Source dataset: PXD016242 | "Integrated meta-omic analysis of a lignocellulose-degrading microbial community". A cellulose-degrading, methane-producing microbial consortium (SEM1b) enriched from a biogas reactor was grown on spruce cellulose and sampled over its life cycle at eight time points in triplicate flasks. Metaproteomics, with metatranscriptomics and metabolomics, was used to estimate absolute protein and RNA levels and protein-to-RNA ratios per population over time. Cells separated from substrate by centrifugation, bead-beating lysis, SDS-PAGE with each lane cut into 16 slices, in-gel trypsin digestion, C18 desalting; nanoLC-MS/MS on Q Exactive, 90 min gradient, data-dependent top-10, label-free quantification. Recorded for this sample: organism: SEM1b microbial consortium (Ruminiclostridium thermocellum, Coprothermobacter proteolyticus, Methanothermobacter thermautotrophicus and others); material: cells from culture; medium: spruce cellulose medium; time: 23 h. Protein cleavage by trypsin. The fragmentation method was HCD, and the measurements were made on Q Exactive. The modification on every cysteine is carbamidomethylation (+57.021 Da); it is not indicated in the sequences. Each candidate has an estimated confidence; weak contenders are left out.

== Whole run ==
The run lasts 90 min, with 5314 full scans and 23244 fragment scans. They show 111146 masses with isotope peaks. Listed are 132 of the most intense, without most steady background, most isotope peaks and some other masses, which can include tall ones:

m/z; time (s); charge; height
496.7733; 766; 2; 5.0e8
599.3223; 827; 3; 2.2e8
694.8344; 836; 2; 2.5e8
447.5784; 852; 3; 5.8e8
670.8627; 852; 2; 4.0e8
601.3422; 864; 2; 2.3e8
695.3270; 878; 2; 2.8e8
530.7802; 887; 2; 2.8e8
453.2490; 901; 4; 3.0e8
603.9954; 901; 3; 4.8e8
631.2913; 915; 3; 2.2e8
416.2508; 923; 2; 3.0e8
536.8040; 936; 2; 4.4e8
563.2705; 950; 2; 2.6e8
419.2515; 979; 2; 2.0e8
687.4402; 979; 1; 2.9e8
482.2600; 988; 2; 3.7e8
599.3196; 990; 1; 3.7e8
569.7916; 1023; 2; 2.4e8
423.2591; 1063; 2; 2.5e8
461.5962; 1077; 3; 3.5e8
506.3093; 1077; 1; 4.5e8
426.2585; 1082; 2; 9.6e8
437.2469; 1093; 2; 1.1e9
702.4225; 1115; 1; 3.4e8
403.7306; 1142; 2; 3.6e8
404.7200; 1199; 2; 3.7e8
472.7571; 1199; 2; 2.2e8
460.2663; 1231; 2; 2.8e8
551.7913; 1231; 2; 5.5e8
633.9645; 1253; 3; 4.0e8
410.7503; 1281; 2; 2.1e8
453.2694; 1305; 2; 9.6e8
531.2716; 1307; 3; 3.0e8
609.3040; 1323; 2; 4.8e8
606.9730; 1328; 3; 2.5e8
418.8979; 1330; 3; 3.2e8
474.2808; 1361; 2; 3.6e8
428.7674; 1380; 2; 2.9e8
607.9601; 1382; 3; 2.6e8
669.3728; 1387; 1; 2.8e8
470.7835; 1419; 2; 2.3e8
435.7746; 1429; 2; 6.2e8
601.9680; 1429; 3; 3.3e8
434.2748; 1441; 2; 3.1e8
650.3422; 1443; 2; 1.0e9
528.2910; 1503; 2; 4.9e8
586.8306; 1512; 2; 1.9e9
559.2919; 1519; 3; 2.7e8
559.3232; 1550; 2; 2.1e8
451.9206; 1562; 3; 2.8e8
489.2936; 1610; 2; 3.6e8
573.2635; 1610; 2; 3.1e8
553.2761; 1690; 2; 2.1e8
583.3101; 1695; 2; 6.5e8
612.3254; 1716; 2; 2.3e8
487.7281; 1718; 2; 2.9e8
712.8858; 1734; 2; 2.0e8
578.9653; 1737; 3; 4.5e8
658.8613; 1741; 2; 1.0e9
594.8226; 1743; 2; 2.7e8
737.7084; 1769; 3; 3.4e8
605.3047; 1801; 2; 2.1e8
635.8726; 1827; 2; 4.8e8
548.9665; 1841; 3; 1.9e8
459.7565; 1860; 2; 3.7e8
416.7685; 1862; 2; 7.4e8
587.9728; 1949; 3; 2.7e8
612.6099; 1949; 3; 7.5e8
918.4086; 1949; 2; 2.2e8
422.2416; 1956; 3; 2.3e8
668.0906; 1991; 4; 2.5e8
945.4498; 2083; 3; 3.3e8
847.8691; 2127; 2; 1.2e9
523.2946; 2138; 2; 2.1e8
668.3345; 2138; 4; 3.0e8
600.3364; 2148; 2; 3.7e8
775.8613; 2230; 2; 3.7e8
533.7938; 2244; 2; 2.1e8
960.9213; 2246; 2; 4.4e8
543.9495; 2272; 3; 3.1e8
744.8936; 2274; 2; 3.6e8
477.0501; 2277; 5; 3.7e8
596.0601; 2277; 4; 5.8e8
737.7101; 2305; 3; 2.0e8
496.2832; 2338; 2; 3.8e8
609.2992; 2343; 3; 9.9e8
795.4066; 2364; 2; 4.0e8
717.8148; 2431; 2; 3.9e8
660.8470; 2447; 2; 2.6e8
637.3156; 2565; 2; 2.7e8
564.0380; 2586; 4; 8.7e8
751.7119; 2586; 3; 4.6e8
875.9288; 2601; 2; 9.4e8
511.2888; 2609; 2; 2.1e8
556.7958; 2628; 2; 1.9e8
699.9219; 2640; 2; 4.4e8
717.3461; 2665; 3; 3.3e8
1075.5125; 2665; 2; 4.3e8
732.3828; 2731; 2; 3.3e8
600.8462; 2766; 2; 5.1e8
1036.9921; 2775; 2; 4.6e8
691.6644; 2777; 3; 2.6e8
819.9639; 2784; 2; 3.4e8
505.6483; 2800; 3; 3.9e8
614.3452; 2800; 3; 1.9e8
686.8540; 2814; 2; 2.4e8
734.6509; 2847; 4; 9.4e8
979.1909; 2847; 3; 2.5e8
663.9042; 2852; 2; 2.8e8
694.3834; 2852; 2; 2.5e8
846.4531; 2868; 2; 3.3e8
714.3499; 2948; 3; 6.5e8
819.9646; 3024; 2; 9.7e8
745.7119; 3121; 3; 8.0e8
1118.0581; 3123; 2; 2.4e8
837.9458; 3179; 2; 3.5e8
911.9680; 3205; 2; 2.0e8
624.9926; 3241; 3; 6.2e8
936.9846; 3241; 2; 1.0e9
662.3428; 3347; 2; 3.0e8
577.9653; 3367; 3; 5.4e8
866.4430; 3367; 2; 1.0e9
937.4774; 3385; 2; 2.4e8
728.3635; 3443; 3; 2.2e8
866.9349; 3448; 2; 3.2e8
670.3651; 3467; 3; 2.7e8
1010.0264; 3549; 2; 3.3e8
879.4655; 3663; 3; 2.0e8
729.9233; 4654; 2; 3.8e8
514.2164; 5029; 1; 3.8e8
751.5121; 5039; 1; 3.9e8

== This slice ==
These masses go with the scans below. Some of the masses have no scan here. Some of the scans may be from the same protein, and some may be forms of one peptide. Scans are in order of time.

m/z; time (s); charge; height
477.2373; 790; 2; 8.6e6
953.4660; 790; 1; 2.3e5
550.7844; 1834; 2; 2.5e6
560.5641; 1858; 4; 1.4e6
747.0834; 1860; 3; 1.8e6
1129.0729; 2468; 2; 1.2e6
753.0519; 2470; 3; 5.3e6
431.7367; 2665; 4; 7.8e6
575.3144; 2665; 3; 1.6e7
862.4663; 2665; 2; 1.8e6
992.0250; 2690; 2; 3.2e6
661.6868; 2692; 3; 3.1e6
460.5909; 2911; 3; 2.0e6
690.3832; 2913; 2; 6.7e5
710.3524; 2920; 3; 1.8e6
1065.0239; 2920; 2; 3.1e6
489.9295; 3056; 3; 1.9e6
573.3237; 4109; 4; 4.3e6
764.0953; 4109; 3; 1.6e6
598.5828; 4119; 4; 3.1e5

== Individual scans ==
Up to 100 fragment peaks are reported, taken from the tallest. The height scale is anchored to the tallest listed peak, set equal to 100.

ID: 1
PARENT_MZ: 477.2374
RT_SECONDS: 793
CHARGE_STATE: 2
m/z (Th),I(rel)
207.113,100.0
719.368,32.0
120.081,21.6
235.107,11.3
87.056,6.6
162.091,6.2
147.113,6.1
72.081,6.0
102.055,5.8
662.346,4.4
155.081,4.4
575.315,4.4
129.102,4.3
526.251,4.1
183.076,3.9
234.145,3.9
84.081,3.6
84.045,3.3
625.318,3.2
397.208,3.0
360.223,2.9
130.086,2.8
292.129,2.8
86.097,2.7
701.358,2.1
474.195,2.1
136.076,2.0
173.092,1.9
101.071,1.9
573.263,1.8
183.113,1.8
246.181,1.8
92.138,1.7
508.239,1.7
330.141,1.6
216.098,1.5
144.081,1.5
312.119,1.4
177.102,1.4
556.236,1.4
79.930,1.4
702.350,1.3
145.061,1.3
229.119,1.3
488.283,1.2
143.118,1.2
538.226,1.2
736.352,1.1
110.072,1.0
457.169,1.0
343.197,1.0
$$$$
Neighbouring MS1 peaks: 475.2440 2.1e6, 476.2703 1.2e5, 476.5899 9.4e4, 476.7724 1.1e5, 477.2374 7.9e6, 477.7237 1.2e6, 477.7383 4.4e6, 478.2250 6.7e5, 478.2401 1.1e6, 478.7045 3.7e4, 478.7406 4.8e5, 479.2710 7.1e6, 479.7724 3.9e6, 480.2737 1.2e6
Interpretation: SFGSSQNVK, 99%
Peak identities: 207.11 is a2, 719.37 is y7, 120.08 is imm. F, 235.11 is b2, 87.06 is imm. N, 147.11 is y1, 72.08 is imm. V, 662.35 is y6, 575.32 is y5, 129.10 is y1-18, 84.08 is imm. K-17, 84.05 is imm. Q-17, 360.22 is y3, 130.09 is y1-17, 292.13 is b3, 701.36 is y7-18, 101.07 is imm. Q, 246.18 is y2, 330.14 is int SQN, 216.10 is int SQ, 145.06 is int GS, 488.28 is y4, 343.20 is y3-17

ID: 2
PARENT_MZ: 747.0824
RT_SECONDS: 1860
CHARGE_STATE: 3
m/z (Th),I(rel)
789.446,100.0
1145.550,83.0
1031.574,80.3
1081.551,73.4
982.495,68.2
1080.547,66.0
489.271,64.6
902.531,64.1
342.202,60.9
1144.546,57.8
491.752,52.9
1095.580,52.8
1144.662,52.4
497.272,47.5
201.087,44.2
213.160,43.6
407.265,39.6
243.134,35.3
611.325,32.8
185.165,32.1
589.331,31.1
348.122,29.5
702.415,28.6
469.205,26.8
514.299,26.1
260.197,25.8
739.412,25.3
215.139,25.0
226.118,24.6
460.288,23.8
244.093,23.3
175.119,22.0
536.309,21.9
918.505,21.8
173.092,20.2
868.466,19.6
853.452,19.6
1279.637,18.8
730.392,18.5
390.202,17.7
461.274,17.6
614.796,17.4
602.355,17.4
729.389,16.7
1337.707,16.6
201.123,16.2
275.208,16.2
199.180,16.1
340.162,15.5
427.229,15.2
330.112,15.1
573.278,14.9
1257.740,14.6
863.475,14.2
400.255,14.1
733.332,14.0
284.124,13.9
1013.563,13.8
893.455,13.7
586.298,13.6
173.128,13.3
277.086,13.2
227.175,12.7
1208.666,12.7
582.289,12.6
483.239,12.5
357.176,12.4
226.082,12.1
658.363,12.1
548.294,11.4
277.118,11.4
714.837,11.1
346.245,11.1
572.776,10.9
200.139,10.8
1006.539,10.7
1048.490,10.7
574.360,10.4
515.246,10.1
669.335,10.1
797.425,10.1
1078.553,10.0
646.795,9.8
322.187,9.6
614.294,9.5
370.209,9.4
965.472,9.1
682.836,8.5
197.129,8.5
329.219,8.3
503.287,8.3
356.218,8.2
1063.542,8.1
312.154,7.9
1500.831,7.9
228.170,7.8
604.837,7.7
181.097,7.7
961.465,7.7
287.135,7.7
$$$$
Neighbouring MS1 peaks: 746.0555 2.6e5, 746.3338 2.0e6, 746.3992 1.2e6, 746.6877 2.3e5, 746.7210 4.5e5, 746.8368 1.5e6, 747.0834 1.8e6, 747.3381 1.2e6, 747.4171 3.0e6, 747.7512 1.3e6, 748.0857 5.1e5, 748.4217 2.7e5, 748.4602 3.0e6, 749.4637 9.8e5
Interpretation: KVTANPQNELLEISIENAKK, 99%
Peak identities: 789.45 is y7, 1031.57 is y9, 982.50 is b9, 902.53 is y8, 491.75 is b9(2+), 1095.58 is b10, 1144.66 is y10, 497.27 is b5-17, 589.33 is y5, 702.42 is y6, 469.21 is int PQNE, 514.30 is b5, 739.41 is b7, 460.29 is y4, 853.45 is b8, 1337.71 is b12, 275.21 is y2, 340.16 is int NPQ, 427.23 is b8(2+), 1257.74 is y11, 863.48 is y15(2+), 400.26 is b4, 1013.56 is y9-18, 1208.67 is b11, 582.29 is int PQNEL, 483.24 is b9-17(2+), 357.18 is int NEL, 548.29 is b10(2+), 346.25 is y3, 1006.54 is y18(2+), 1078.55 is b10-17, 370.21 is b7(2+), 965.47 is b9-17, 329.22 is b3, 356.22 is int ELL, 1500.83 is y13, 228.17 is b2, 604.84 is b11(2+), 287.14 is int TAN
Probable co-eluting peptide: AEM[Oxidation]PSNIM[Oxidation]TYFR, 2+, precursor 746.33. Ions: 175.12 is y1, 201.09 is b2, 322.19 is y2, 348.12 is b3, 586.30 is y4, 733.33 is y5, 1144.55 is y9

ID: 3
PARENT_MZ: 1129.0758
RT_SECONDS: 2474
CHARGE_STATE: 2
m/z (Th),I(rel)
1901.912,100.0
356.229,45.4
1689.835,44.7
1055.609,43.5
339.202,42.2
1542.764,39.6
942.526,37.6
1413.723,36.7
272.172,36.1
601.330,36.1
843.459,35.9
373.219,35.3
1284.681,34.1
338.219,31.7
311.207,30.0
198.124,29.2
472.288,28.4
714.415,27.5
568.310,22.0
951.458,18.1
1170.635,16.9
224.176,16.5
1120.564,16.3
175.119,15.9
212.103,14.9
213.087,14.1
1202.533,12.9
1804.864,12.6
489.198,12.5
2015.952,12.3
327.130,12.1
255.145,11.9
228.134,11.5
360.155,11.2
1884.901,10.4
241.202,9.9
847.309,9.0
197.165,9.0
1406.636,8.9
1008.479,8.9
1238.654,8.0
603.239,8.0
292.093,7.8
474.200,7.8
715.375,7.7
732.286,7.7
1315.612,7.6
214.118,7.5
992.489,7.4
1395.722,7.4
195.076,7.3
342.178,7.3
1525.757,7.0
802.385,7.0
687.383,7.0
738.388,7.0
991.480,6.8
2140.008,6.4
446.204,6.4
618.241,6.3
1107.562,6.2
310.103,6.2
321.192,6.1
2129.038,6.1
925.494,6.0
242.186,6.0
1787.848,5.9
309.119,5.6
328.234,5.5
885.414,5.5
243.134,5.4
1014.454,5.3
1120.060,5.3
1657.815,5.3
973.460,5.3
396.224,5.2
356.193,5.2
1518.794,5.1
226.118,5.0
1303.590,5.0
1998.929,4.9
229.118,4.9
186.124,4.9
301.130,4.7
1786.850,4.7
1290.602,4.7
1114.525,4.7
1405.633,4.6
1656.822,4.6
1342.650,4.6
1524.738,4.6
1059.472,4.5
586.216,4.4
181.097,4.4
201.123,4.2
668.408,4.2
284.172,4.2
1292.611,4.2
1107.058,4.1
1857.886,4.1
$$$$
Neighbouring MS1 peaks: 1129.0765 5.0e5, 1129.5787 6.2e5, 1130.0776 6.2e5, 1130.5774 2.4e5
Interpretation: KINPDFEENDIVEIEVTPR, 99%
Peak identities: 1901.91 is y16, 356.23 is b3, 1689.84 is y14, 1055.61 is y9, 339.20 is b3-17, 1542.76 is y13, 942.53 is y8, 1413.72 is y12, 272.17 is y2, 601.33 is y5, 843.46 is y7, 373.22 is y3, 1284.68 is y11, 338.22 is b3-18, 472.29 is y4, 714.42 is y6, 568.31 is b5, 951.46 is y16(2+), 1170.64 is y10, 224.18 is b2-18, 1120.56 is prec-17(2+), 175.12 is y1, 212.10 is int NP, 213.09 is int PD, 1202.53 is b10, 1804.86 is y15, 489.20 is int PDFE, 2015.95 is y17, 327.13 is int NPD, 255.15 is y2-17, 228.13 is int IN, 360.16 is int PDF, 1008.48 is y17(2+), 474.20 is int NPDF, 715.38 is b6, 732.29 is int PDFEEN, 1315.61 is b11, 1395.72 is y12-18, 687.38 is a6, 618.24 is int PDFEE, 2129.04 is y18, 925.49 is y8-17, 242.19 is b2, 1787.85 is y15-17, 328.23 is a3, 243.13 is int EI, 1120.06 is prec-18(2+), 1657.82 is b14 iso1, 973.46 is b8, 356.19 is y3-17, 1998.93 is y17-17, 229.12 is int DI, 1786.85 is y15-18, 1656.82 is b14, 201.12 is int VT

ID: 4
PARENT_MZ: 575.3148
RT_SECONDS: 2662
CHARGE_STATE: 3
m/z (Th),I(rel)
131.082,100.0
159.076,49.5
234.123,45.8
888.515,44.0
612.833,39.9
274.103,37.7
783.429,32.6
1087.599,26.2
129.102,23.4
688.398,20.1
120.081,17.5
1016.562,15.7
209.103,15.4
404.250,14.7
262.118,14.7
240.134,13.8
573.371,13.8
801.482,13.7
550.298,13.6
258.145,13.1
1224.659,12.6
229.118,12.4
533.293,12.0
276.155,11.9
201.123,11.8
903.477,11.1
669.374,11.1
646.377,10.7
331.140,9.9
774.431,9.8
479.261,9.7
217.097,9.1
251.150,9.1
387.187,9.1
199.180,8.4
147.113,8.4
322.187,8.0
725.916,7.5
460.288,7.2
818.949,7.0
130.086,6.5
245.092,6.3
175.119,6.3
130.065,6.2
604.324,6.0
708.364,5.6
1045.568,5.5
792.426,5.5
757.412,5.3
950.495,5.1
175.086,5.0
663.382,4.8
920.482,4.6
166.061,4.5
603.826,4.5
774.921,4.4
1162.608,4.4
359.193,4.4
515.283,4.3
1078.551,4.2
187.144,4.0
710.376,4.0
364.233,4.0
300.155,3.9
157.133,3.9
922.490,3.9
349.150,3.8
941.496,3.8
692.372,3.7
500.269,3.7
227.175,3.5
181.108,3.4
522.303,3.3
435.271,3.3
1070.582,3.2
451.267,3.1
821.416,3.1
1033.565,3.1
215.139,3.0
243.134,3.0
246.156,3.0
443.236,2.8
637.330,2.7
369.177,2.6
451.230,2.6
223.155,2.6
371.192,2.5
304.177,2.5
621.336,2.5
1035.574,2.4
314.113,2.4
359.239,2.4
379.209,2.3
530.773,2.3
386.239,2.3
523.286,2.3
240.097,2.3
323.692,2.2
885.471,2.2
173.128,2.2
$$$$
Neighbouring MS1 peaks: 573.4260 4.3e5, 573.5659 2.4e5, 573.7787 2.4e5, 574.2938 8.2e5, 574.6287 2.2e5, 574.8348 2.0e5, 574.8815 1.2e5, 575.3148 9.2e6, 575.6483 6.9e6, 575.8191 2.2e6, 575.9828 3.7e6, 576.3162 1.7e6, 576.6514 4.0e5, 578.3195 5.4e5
Interpretation: SADLIHALEQLEKEK, 99%
Peak identities: 131.08 is a2, 159.08 is b2, 612.83 is y10(2+), 274.10 is b3, 783.43 is y13(2+), 1087.60 is y9, 129.10 is y1-18, 1016.56 is y8, 209.10 is int HA, 404.25 is y3, 258.15 is y2-18, 1224.66 is y10, 229.12 is int DL, 533.29 is y4, 276.16 is y2, 201.12 is int DL-28, 903.48 is y7, 669.37 is y11(2+), 646.38 is y5, 774.43 is y6, 479.26 is int DLIH, 251.15 is int IH, 387.19 is b4, 199.18 is int LI-28, 147.11 is y1, 322.19 is int IHA, 725.92 is y12(2+), 818.95 is y14(2+), 130.09 is y1-17, 604.32 is y10-17(2+), 708.36 is b7, 757.41 is y6-17, 950.50 is b9, 603.83 is y10-18(2+), 774.92 is y13-17(2+), 359.19 is a4, 515.28 is y4-18, 1078.55 is b10, 364.23 is int LIH, 300.16 is int ADL, 500.27 is b5, 227.18 is int LI, 181.11 is int HA-28, 435.27 is int LIHA, 1070.58 is y9-17, 215.14 is int LE-28, 243.13 is int LE, 443.24 is y7-18(2+), 637.33 is b6, 369.18 is b4-18, 451.23 is int HALE, 223.16 is int IH-28, 371.19 is int LEQ, 379.21 is y6-17(2+), 530.77 is b10-18(2+), 386.24 is y3-18, 323.69 is y5(2+), 885.47 is y7-18

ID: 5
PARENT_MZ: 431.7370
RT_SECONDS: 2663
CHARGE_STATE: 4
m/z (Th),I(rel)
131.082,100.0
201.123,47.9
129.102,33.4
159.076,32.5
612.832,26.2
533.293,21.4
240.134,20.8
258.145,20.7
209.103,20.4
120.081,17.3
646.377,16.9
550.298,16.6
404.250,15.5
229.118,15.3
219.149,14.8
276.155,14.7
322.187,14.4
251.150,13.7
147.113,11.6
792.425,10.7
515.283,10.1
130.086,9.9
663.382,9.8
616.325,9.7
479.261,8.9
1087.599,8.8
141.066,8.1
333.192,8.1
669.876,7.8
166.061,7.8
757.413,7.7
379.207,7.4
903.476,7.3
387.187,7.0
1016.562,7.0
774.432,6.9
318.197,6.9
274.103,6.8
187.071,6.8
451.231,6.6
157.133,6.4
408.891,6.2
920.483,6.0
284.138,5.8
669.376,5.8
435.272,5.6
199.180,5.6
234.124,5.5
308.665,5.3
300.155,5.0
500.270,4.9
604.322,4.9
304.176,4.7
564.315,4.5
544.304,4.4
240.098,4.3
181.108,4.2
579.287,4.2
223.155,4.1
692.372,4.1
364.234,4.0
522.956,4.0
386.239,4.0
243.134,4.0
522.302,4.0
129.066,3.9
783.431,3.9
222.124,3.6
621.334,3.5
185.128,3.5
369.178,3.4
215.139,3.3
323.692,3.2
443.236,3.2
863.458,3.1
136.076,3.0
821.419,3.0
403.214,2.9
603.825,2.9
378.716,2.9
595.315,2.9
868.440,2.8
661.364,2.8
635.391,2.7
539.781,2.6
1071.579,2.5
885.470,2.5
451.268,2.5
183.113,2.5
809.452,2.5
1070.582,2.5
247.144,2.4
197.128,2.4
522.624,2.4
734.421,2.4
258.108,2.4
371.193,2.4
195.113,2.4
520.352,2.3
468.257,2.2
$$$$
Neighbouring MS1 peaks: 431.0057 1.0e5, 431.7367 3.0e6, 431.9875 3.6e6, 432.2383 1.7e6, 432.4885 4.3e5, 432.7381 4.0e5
The same neutral mass as scan 4, at another charge and at about the same time. The peaks in common include that scan's y5(2+), y6, y7, y8, y9, y10(2+), y11(2+) and y13(2+).
Interpretation: SADLIHALEQLEKEK, 99%
Peak identities: 131.08 is a2, 201.12 is int DL-28, 129.10 is y1-18, 159.08 is b2, 612.83 is y10(2+), 533.29 is y4, 258.15 is y2-18, 209.10 is int HA, 646.38 is y5, 404.25 is y3, 229.12 is int DL, 276.16 is y2, 322.19 is int IHA, 251.15 is int IH, 147.11 is y1, 515.28 is y4-18, 130.09 is y1-17, 479.26 is int DLIH, 1087.60 is y9, 141.07 is b2-18, 669.88 is y11(2+) iso1, 757.41 is y6-17, 379.21 is y6-17(2+), 903.48 is y7, 387.19 is b4, 1016.56 is y8, 774.43 is y6, 274.10 is b3, 187.07 is int AD, 451.23 is int HALE, 157.13 is int AL-28, 408.89 is y10(3+), 669.38 is y11(2+), 435.27 is int LIHA, 300.16 is int ADL, 500.27 is b5, 604.32 is y10-17(2+), 544.30 is y9(2+), 240.10 is int EQ-18, 181.11 is int HA-28, 223.16 is int IH-28, 364.23 is int LIH, 522.96 is y13(3+) iso1, 386.24 is y3-18, 243.13 is int LE, 783.43 is y13(2+), 185.13 is int AL, 369.18 is b4-18, 215.14 is int LE-28, 323.69 is y5(2+), 443.24 is y7-18(2+), 603.83 is y10-18(2+), 378.72 is y6-18(2+), 539.78 is b10(2+), 885.47 is y7-18, 522.62 is y13(3+), 258.11 is int EQ, 371.19 is int LEQ

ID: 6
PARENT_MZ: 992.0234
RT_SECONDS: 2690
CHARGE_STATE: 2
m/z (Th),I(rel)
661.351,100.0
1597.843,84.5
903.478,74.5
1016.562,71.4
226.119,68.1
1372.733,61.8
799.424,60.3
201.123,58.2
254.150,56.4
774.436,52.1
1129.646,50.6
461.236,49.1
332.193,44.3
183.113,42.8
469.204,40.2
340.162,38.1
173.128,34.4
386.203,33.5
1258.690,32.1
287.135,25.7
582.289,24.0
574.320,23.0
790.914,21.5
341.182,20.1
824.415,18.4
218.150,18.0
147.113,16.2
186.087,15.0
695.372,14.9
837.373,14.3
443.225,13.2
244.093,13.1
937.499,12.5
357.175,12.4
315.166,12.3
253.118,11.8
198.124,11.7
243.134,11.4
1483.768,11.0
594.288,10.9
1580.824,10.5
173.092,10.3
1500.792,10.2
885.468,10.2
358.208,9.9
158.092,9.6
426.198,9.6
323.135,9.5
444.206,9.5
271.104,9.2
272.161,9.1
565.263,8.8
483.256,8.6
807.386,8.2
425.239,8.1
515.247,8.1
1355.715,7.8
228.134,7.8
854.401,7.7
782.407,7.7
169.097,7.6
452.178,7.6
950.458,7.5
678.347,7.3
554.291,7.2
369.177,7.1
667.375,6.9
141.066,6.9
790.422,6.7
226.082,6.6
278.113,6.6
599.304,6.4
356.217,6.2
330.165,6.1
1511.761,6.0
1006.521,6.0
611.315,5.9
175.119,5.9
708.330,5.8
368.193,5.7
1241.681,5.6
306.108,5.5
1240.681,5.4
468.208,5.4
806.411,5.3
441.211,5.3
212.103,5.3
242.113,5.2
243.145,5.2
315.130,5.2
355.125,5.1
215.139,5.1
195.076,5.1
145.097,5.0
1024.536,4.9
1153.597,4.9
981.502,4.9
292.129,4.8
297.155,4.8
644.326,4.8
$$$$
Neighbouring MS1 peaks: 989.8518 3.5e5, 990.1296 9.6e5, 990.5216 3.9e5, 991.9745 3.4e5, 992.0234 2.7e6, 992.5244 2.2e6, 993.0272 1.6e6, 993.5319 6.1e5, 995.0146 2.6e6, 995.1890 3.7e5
Interpretation: VTANPQNELLEISIENAK, 99%
Peak identities: 661.35 is y6, 1597.84 is y14, 903.48 is y8, 1016.56 is y9, 226.12 is int PQ, 1372.73 is y12, 799.42 is y14(2+), 201.12 is b2, 254.15 is b3-18, 774.44 is y7, 1129.65 is y10, 461.24 is y4, 332.19 is y3, 183.11 is b2-18, 469.20 is int PQNE, 340.16 is int NPQ, 173.13 is a2, 386.20 is b4, 1258.69 is y11, 287.14 is int TAN, 582.29 is int PQNEL, 574.32 is y5, 790.91 is y14-17(2+), 218.15 is y2, 147.11 is y1, 186.09 is int AN, 695.37 is int PQNELL, 837.37 is b8-17, 443.23 is y4-18, 244.09 is int NE, 357.18 is int NEL, 315.17 is y3-17, 198.12 is int PQ-28, 243.13 is int EL, 1483.77 is y13-17, 594.29 is b6-17, 1580.82 is y14-17, 173.09 is int TA, 1500.79 is y13, 885.47 is y8-18, 358.21 is a4, 158.09 is int AN-28, 444.21 is y4-17, 272.16 is b3, 483.26 is b5, 1355.72 is y12-17, 854.40 is b8, 950.46 is b9-17, 369.18 is b4-17, 790.42 is y14-18(2+), 226.08 is int NE-18, 356.22 is int ELL, 330.17 is int EIS, 611.32 is b6, 708.33 is b7-17, 368.19 is b4-18, 1241.68 is y11-18 iso1, 1240.68 is y11-18, 212.10 is int NP, 315.13 is int ENA, 215.14 is int EL-28, 145.10 is int TA-28, 644.33 is y6-17

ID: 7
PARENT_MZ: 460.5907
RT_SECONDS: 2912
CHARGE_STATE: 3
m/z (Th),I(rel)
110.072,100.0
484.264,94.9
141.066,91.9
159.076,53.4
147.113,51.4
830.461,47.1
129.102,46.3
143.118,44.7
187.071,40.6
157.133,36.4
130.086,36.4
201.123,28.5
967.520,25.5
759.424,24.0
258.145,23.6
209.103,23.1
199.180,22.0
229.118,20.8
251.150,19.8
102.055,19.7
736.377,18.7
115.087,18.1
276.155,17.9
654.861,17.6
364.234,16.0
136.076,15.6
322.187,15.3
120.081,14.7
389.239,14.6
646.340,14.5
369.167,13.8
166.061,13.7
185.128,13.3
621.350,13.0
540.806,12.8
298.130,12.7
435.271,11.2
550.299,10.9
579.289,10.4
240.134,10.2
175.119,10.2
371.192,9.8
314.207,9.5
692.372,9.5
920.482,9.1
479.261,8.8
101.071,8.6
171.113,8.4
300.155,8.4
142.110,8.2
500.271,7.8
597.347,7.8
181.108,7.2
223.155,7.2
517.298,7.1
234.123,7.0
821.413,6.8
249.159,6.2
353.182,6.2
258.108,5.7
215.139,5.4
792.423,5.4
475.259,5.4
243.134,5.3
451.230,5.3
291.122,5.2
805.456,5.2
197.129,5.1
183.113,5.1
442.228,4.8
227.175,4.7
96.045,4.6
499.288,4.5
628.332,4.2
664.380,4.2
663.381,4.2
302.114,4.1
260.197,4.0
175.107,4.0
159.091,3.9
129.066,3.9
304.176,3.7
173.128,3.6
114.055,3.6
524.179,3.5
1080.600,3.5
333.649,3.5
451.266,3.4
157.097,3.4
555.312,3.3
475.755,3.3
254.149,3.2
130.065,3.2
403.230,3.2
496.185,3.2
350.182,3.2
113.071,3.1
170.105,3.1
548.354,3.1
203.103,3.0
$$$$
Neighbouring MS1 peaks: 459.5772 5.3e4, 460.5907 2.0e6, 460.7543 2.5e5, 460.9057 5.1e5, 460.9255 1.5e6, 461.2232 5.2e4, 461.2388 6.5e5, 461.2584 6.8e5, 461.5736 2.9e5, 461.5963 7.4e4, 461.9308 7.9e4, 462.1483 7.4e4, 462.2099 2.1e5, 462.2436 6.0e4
Interpretation: ADLIHALEQLEK, 99%
Peak identities: 110.07 is imm. H, 484.26 is y8(2+), 159.08 is a2, 147.11 is y1, 830.46 is y7, 129.10 is y1-18, 187.07 is b2, 157.13 is int AL-28, 130.09 is y1-17, 201.12 is int DL-28, 967.52 is y8, 759.42 is y6, 258.15 is y2-18, 209.10 is int HA, 199.18 is int LI-28, 229.12 is int DL, 251.15 is int IH, 102.06 is imm. E, 276.16 is y2, 654.86 is y11(2+), 364.23 is int LIH, 322.19 is int IHA, 389.24 is y3, 646.34 is y5, 185.13 is int AL, 540.81 is y9(2+), 435.27 is int LIHA, 550.30 is b5, 371.19 is int LEQ, 479.26 is int DLIH, 101.07 is imm. Q, 300.16 is b3, 500.27 is y4-17, 597.35 is y10(2+), 181.11 is int HA-28, 223.16 is int IH-28, 517.30 is y4, 353.18 is int LEQ-18, 258.11 is int EQ, 215.14 is int LE-28, 475.26 is y8-18(2+), 243.13 is int LE, 451.23 is int HALE, 442.23 is int ALEQ, 227.18 is int LI, 499.29 is y4-18, 628.33 is y5-18, 1080.60 is y9, 475.76 is y8-17(2+)

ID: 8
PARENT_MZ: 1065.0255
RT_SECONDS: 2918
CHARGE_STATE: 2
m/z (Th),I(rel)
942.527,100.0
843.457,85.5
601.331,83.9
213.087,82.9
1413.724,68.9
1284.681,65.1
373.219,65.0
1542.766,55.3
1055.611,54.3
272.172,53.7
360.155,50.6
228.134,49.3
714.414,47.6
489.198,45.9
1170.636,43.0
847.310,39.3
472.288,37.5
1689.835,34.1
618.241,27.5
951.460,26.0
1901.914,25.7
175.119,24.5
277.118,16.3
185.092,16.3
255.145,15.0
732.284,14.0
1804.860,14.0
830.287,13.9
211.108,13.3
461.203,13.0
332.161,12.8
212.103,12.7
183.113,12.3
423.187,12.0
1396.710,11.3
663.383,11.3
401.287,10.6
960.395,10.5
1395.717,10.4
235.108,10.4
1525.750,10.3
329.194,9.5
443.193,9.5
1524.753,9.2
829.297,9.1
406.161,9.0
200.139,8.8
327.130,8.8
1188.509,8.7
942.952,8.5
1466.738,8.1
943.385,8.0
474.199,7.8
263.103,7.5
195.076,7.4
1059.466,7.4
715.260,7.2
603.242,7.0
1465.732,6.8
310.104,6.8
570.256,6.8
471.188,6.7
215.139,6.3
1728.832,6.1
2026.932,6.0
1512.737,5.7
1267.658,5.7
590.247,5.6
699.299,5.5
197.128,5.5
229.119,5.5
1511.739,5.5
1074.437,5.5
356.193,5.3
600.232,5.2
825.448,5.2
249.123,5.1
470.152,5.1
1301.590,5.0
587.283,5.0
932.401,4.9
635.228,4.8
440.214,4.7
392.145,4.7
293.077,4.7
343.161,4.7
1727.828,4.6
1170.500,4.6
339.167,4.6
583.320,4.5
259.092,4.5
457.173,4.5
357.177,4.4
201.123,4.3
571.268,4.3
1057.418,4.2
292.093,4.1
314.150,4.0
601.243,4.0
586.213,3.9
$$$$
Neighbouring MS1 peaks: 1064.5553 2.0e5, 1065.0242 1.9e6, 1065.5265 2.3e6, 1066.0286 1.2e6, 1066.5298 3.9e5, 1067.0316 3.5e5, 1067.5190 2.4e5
Compared with scan 3, this peptide measures about 128.10 Da lighter. Recurring here: that scan's y10, y11, y12, y13, y14, y15, y16 and y16(2+). Moved by the same mass: scan 3's b3 to 228.13 (b2 here), b5 to 440.21 (b4 here), b6 to 587.28 (b5 here), b10 to 1074.44 (b9 here).
Interpretation: INPDFEENDIVEIEVTPR, 99%
Peak identities: 942.53 is y8, 843.46 is y7, 601.33 is y5, 213.09 is int PD, 1413.72 is y12, 1284.68 is y11, 373.22 is y3, 1542.77 is y13, 1055.61 is y9, 272.17 is y2, 360.16 is int PDF, 228.13 is b2, 714.41 is y6, 489.20 is int PDFE, 1170.64 is y10, 472.29 is y4, 1689.84 is y14, 618.24 is int PDFEE, 951.46 is y16(2+), 1901.91 is y16, 175.12 is y1, 277.12 is int FE, 185.09 is int PD-28, 255.15 is y2-17, 732.28 is int PDFEEN, 1804.86 is y15, 211.11 is b2-17, 212.10 is int NP, 183.11 is int VT-18, 423.19 is b4-17, 1396.71 is y12-18 iso1, 1395.72 is y12-18, 235.11 is int DF-28, 1525.75 is y13-17, 1524.75 is y13-18, 406.16 is int FEE, 200.14 is a2, 327.13 is int NPD, 942.95 is y16-17(2+), 474.20 is int NPDF, 263.10 is int DF, 570.26 is b5-17, 1267.66 is y11-17, 699.30 is b6-17, 229.12 is int DI, 1074.44 is b9, 356.19 is y3-17, 825.45 is y7-18, 249.12 is int FE-28, 587.28 is b5, 440.21 is b4, 392.15 is int DFE, 343.16 is int NDI, 1170.50 is b10-17, 583.32 is y5-18, 259.09 is int EE, 201.12 is int VT, 1057.42 is b9-17

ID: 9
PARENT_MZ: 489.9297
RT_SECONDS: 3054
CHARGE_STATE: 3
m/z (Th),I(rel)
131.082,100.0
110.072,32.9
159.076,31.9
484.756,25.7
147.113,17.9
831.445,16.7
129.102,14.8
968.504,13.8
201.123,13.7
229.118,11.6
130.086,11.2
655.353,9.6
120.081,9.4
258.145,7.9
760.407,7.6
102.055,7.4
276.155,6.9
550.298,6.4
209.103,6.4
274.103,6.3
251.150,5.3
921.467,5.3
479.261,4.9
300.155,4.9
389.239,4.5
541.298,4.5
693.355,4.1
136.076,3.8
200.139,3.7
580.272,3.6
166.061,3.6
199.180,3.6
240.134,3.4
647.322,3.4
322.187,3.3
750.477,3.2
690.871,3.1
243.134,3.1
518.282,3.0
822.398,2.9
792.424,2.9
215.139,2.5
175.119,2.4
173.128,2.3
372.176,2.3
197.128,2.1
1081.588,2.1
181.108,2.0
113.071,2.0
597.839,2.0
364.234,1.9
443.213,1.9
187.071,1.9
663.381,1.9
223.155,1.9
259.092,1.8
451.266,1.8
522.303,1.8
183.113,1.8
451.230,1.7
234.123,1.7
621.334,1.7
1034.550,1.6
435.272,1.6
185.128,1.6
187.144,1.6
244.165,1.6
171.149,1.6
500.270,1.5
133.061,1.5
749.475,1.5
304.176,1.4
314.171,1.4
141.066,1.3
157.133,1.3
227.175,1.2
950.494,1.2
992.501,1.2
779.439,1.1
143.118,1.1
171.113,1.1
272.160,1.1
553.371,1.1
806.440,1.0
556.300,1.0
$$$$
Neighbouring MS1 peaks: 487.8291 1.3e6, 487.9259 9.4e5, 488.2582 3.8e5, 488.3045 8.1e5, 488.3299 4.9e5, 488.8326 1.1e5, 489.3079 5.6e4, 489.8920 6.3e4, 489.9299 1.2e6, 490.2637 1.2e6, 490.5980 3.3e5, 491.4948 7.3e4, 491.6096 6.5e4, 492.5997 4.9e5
Compared with scan 7, the neutral mass is about 88.02 Da heavier. The peaks in common include that scan's y1, y2 and y3.
Interpretation: SADLIHALEQ[Deamidated]LEK, 99%
Peak identities: 131.08 is a2, 110.07 is imm. H, 159.08 is b2, 484.76 is y8(2+), 147.11 is y1, 831.45 is y7, 129.10 is y1-18, 968.50 is y8, 201.12 is int DL-28, 229.12 is int DL, 130.09 is y1-17, 655.35 is y11(2+), 258.15 is y2-18, 760.41 is y6, 102.06 is imm. E, 276.16 is y2, 209.10 is int HA, 274.10 is b3, 251.15 is int IH, 479.26 is int DLIH, 300.16 is int ADL, 389.24 is y3, 541.30 is y9(2+), 199.18 is int LI-28, 647.32 is y5, 322.19 is int IHA, 690.87 is y12(2+), 243.13 is int LE, 518.28 is y4, 215.14 is int LE-28, 372.18 is int LEQ[Deamidated], 1081.59 is y9, 181.11 is int HA-28, 597.84 is y10(2+), 364.23 is int LIH, 443.21 is int ALEQ[Deamidated], 187.07 is int AD, 223.16 is int IH-28, 259.09 is int EQ[Deamidated], 451.23 is int HALE, 435.27 is int LIHA, 185.13 is int AL, 500.27 is b5, 314.17 is int ALE, 141.07 is b2-18, 157.13 is int AL-28, 227.18 is int LI, 950.49 is b9

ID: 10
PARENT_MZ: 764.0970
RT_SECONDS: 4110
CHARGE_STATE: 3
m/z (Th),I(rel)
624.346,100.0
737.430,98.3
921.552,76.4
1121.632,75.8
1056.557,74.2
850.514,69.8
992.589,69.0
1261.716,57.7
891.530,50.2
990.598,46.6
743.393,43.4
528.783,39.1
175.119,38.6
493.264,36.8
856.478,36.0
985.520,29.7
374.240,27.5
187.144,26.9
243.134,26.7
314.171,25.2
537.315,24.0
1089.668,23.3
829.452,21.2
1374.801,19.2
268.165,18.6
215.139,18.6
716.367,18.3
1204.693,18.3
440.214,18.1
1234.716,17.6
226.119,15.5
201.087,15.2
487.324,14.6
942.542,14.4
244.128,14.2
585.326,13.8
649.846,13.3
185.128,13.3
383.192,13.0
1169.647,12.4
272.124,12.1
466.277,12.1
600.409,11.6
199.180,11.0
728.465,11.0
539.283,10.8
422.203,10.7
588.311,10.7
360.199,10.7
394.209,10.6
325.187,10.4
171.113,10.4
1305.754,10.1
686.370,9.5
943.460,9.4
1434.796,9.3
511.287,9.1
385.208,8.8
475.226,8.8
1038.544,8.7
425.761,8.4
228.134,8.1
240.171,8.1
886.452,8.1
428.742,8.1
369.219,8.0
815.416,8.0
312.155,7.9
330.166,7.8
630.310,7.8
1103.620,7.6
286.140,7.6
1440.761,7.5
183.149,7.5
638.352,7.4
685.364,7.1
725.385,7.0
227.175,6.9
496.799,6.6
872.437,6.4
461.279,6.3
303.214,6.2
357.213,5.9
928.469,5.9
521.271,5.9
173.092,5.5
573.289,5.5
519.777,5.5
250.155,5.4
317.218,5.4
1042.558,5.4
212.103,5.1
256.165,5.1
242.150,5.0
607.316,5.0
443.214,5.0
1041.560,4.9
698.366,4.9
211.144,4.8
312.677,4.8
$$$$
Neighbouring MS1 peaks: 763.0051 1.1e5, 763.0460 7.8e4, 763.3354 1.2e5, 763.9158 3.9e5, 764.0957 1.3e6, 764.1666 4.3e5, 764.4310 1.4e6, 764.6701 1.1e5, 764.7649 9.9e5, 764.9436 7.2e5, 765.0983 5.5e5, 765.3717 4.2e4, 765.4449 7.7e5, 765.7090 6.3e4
Interpretation: GIDKDTLIEAIEAALISAYKR, 99%
Peak identities: 624.35 is y5, 737.43 is y6, 921.55 is y8, 1121.63 is y10, 1056.56 is b10, 850.51 is y7, 992.59 is y9, 743.39 is b7, 528.78 is b10(2+), 175.12 is y1, 493.26 is b9(2+), 856.48 is b8, 985.52 is b9, 187.14 is int TL-28, 243.13 is int IE, 314.17 is int IEA, 537.32 is y4, 215.14 is int TL, 1234.72 is y11, 201.09 is int EA, 244.13 is int DK, 585.33 is b11(2+), 649.85 is b12(2+), 185.13 is int AI, 1169.65 is b11, 272.12 is int EAA, 466.28 is y3, 199.18 is int LI-28, 171.11 is b2, 1305.75 is y12, 1434.80 is y13, 385.21 is int AIEA, 1038.54 is b10-18, 425.76 is y7(2+), 428.74 is b8(2+), 369.22 is y6(2+), 312.16 is int DTL-18, 330.17 is int DTL, 630.31 is b6, 1103.62 is y10-18, 286.14 is b3, 1440.76 is b14, 685.36 is b13(2+), 725.39 is b7-18, 227.18 is int LI, 496.80 is y9(2+), 461.28 is y8(2+), 303.21 is y2, 357.21 is int IDK, 173.09 is int EA-28, 519.78 is b10-18(2+), 256.17 is int AAL, 607.32 is y5-17, 443.21 is int EAIE, 312.68 is y5(2+)

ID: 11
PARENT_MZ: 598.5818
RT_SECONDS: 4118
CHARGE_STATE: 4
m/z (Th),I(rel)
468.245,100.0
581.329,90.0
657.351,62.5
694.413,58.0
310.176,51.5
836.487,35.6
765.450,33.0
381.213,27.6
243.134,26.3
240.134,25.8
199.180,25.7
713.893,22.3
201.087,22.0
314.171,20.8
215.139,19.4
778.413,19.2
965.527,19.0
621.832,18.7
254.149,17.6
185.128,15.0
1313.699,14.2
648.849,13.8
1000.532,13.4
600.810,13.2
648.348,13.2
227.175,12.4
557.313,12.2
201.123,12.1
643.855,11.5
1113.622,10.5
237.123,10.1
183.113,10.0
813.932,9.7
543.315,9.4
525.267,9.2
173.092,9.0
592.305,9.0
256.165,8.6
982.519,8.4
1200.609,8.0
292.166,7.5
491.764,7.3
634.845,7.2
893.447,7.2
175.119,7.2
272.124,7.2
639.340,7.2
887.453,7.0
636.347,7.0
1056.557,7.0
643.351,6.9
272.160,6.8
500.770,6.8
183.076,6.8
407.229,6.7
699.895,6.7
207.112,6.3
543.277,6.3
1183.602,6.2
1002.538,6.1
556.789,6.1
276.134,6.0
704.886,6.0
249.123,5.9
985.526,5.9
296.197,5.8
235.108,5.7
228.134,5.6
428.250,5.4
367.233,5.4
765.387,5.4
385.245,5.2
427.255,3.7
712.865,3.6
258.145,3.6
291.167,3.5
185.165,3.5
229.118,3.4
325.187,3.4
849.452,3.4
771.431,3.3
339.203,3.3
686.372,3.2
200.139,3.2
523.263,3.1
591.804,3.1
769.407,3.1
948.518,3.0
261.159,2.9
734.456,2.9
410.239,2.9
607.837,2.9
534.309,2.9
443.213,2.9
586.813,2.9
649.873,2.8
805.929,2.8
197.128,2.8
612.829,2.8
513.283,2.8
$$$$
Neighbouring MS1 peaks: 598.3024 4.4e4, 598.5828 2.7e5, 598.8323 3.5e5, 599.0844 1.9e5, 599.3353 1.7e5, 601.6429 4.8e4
Interpretation: EKGIDKDTLIEAIEAALISAYK, 99%
Peak identities: 468.25 is y4, 581.33 is y5, 657.35 is b12(2+), 694.41 is y6, 310.18 is y2, 836.49 is y8, 765.45 is y7, 381.21 is y3, 243.13 is int IE, 240.13 is b2-18, 199.18 is int LI-28, 713.89 is b13(2+), 201.09 is int EA, 314.17 is int IEA, 215.14 is int TL, 778.41 is b14(2+), 965.53 is y9, 621.83 is b11(2+), 254.15 is int ISA-18, 185.13 is int AI, 1313.70 is b12, 648.85 is b12-18(2+) iso1, 1000.53 is b9, 648.35 is b12-18(2+), 227.18 is int LI, 557.31 is b10(2+), 201.12 is int IS, 1113.62 is b10, 183.11 is int IS-18, 813.93 is b15(2+), 525.27 is b5-18, 173.09 is int EA-28, 256.17 is int AAL, 292.17 is y2-18, 491.76 is b9-18(2+), 272.12 is int EAA, 887.45 is b8, 272.16 is int ISA, 500.77 is b9(2+), 183.08 is int EA-18, 207.11 is int AY-28, 543.28 is b5, 704.89 is b13-18(2+), 235.11 is int AY, 428.25 is b4, 385.25 is int ALIS, 427.26 is int LIEA, 258.15 is b2, 291.17 is y5(2+), 229.12 is int ID, 849.45 is b16(2+), 769.41 is b14-18(2+), 410.24 is b4-18, 443.21 is int EAIE, 197.13 is int TL-18, 612.83 is b11-18(2+)

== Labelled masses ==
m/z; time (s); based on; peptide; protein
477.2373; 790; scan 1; SFGSSQNVK; nusA
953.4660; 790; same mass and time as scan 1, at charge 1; SFGSSQNVK; nusA
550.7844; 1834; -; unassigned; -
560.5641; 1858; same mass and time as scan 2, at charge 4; KVTANPQNELLEISIENAKK; nusA
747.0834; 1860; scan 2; KVTANPQNELLEISIENAKK; nusA
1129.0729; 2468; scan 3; KINPDFEENDIVEIEVTPR; nusA
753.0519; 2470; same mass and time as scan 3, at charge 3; KINPDFEENDIVEIEVTPR; nusA
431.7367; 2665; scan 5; SADLIHALEQLEKEK; nusA
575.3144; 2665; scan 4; SADLIHALEQLEKEK; nusA
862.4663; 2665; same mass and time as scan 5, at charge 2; SADLIHALEQLEKEK; nusA
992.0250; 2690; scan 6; VTANPQNELLEISIENAK; nusA
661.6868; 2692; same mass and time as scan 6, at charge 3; VTANPQNELLEISIENAK; nusA
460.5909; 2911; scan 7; ADLIHALEQLEK; nusA
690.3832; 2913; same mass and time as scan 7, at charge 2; ADLIHALEQLEK; nusA
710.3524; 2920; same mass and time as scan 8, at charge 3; INPDFEENDIVEIEVTPR; nusA
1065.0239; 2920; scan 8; INPDFEENDIVEIEVTPR; nusA
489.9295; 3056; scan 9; SADLIHALEQ[Deamidated]LEK; nusA
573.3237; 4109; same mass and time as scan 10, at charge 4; GIDKDTLIEAIEAALISAYKR; nusA
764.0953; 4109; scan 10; GIDKDTLIEAIEAALISAYKR; nusA
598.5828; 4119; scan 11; EKGIDKDTLIEAIEAALISAYK; nusA

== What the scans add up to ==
- Scans 1, 2, 3, 4, 5, 6, 7, 8, 9, 10 and 11: 10 peptides of Transcription termination/antitermination protein NusA (nusA, A3DE47, Acetivibrio thermocellus). These scans cover residues 2-46 and 63-100 of its 404 residues.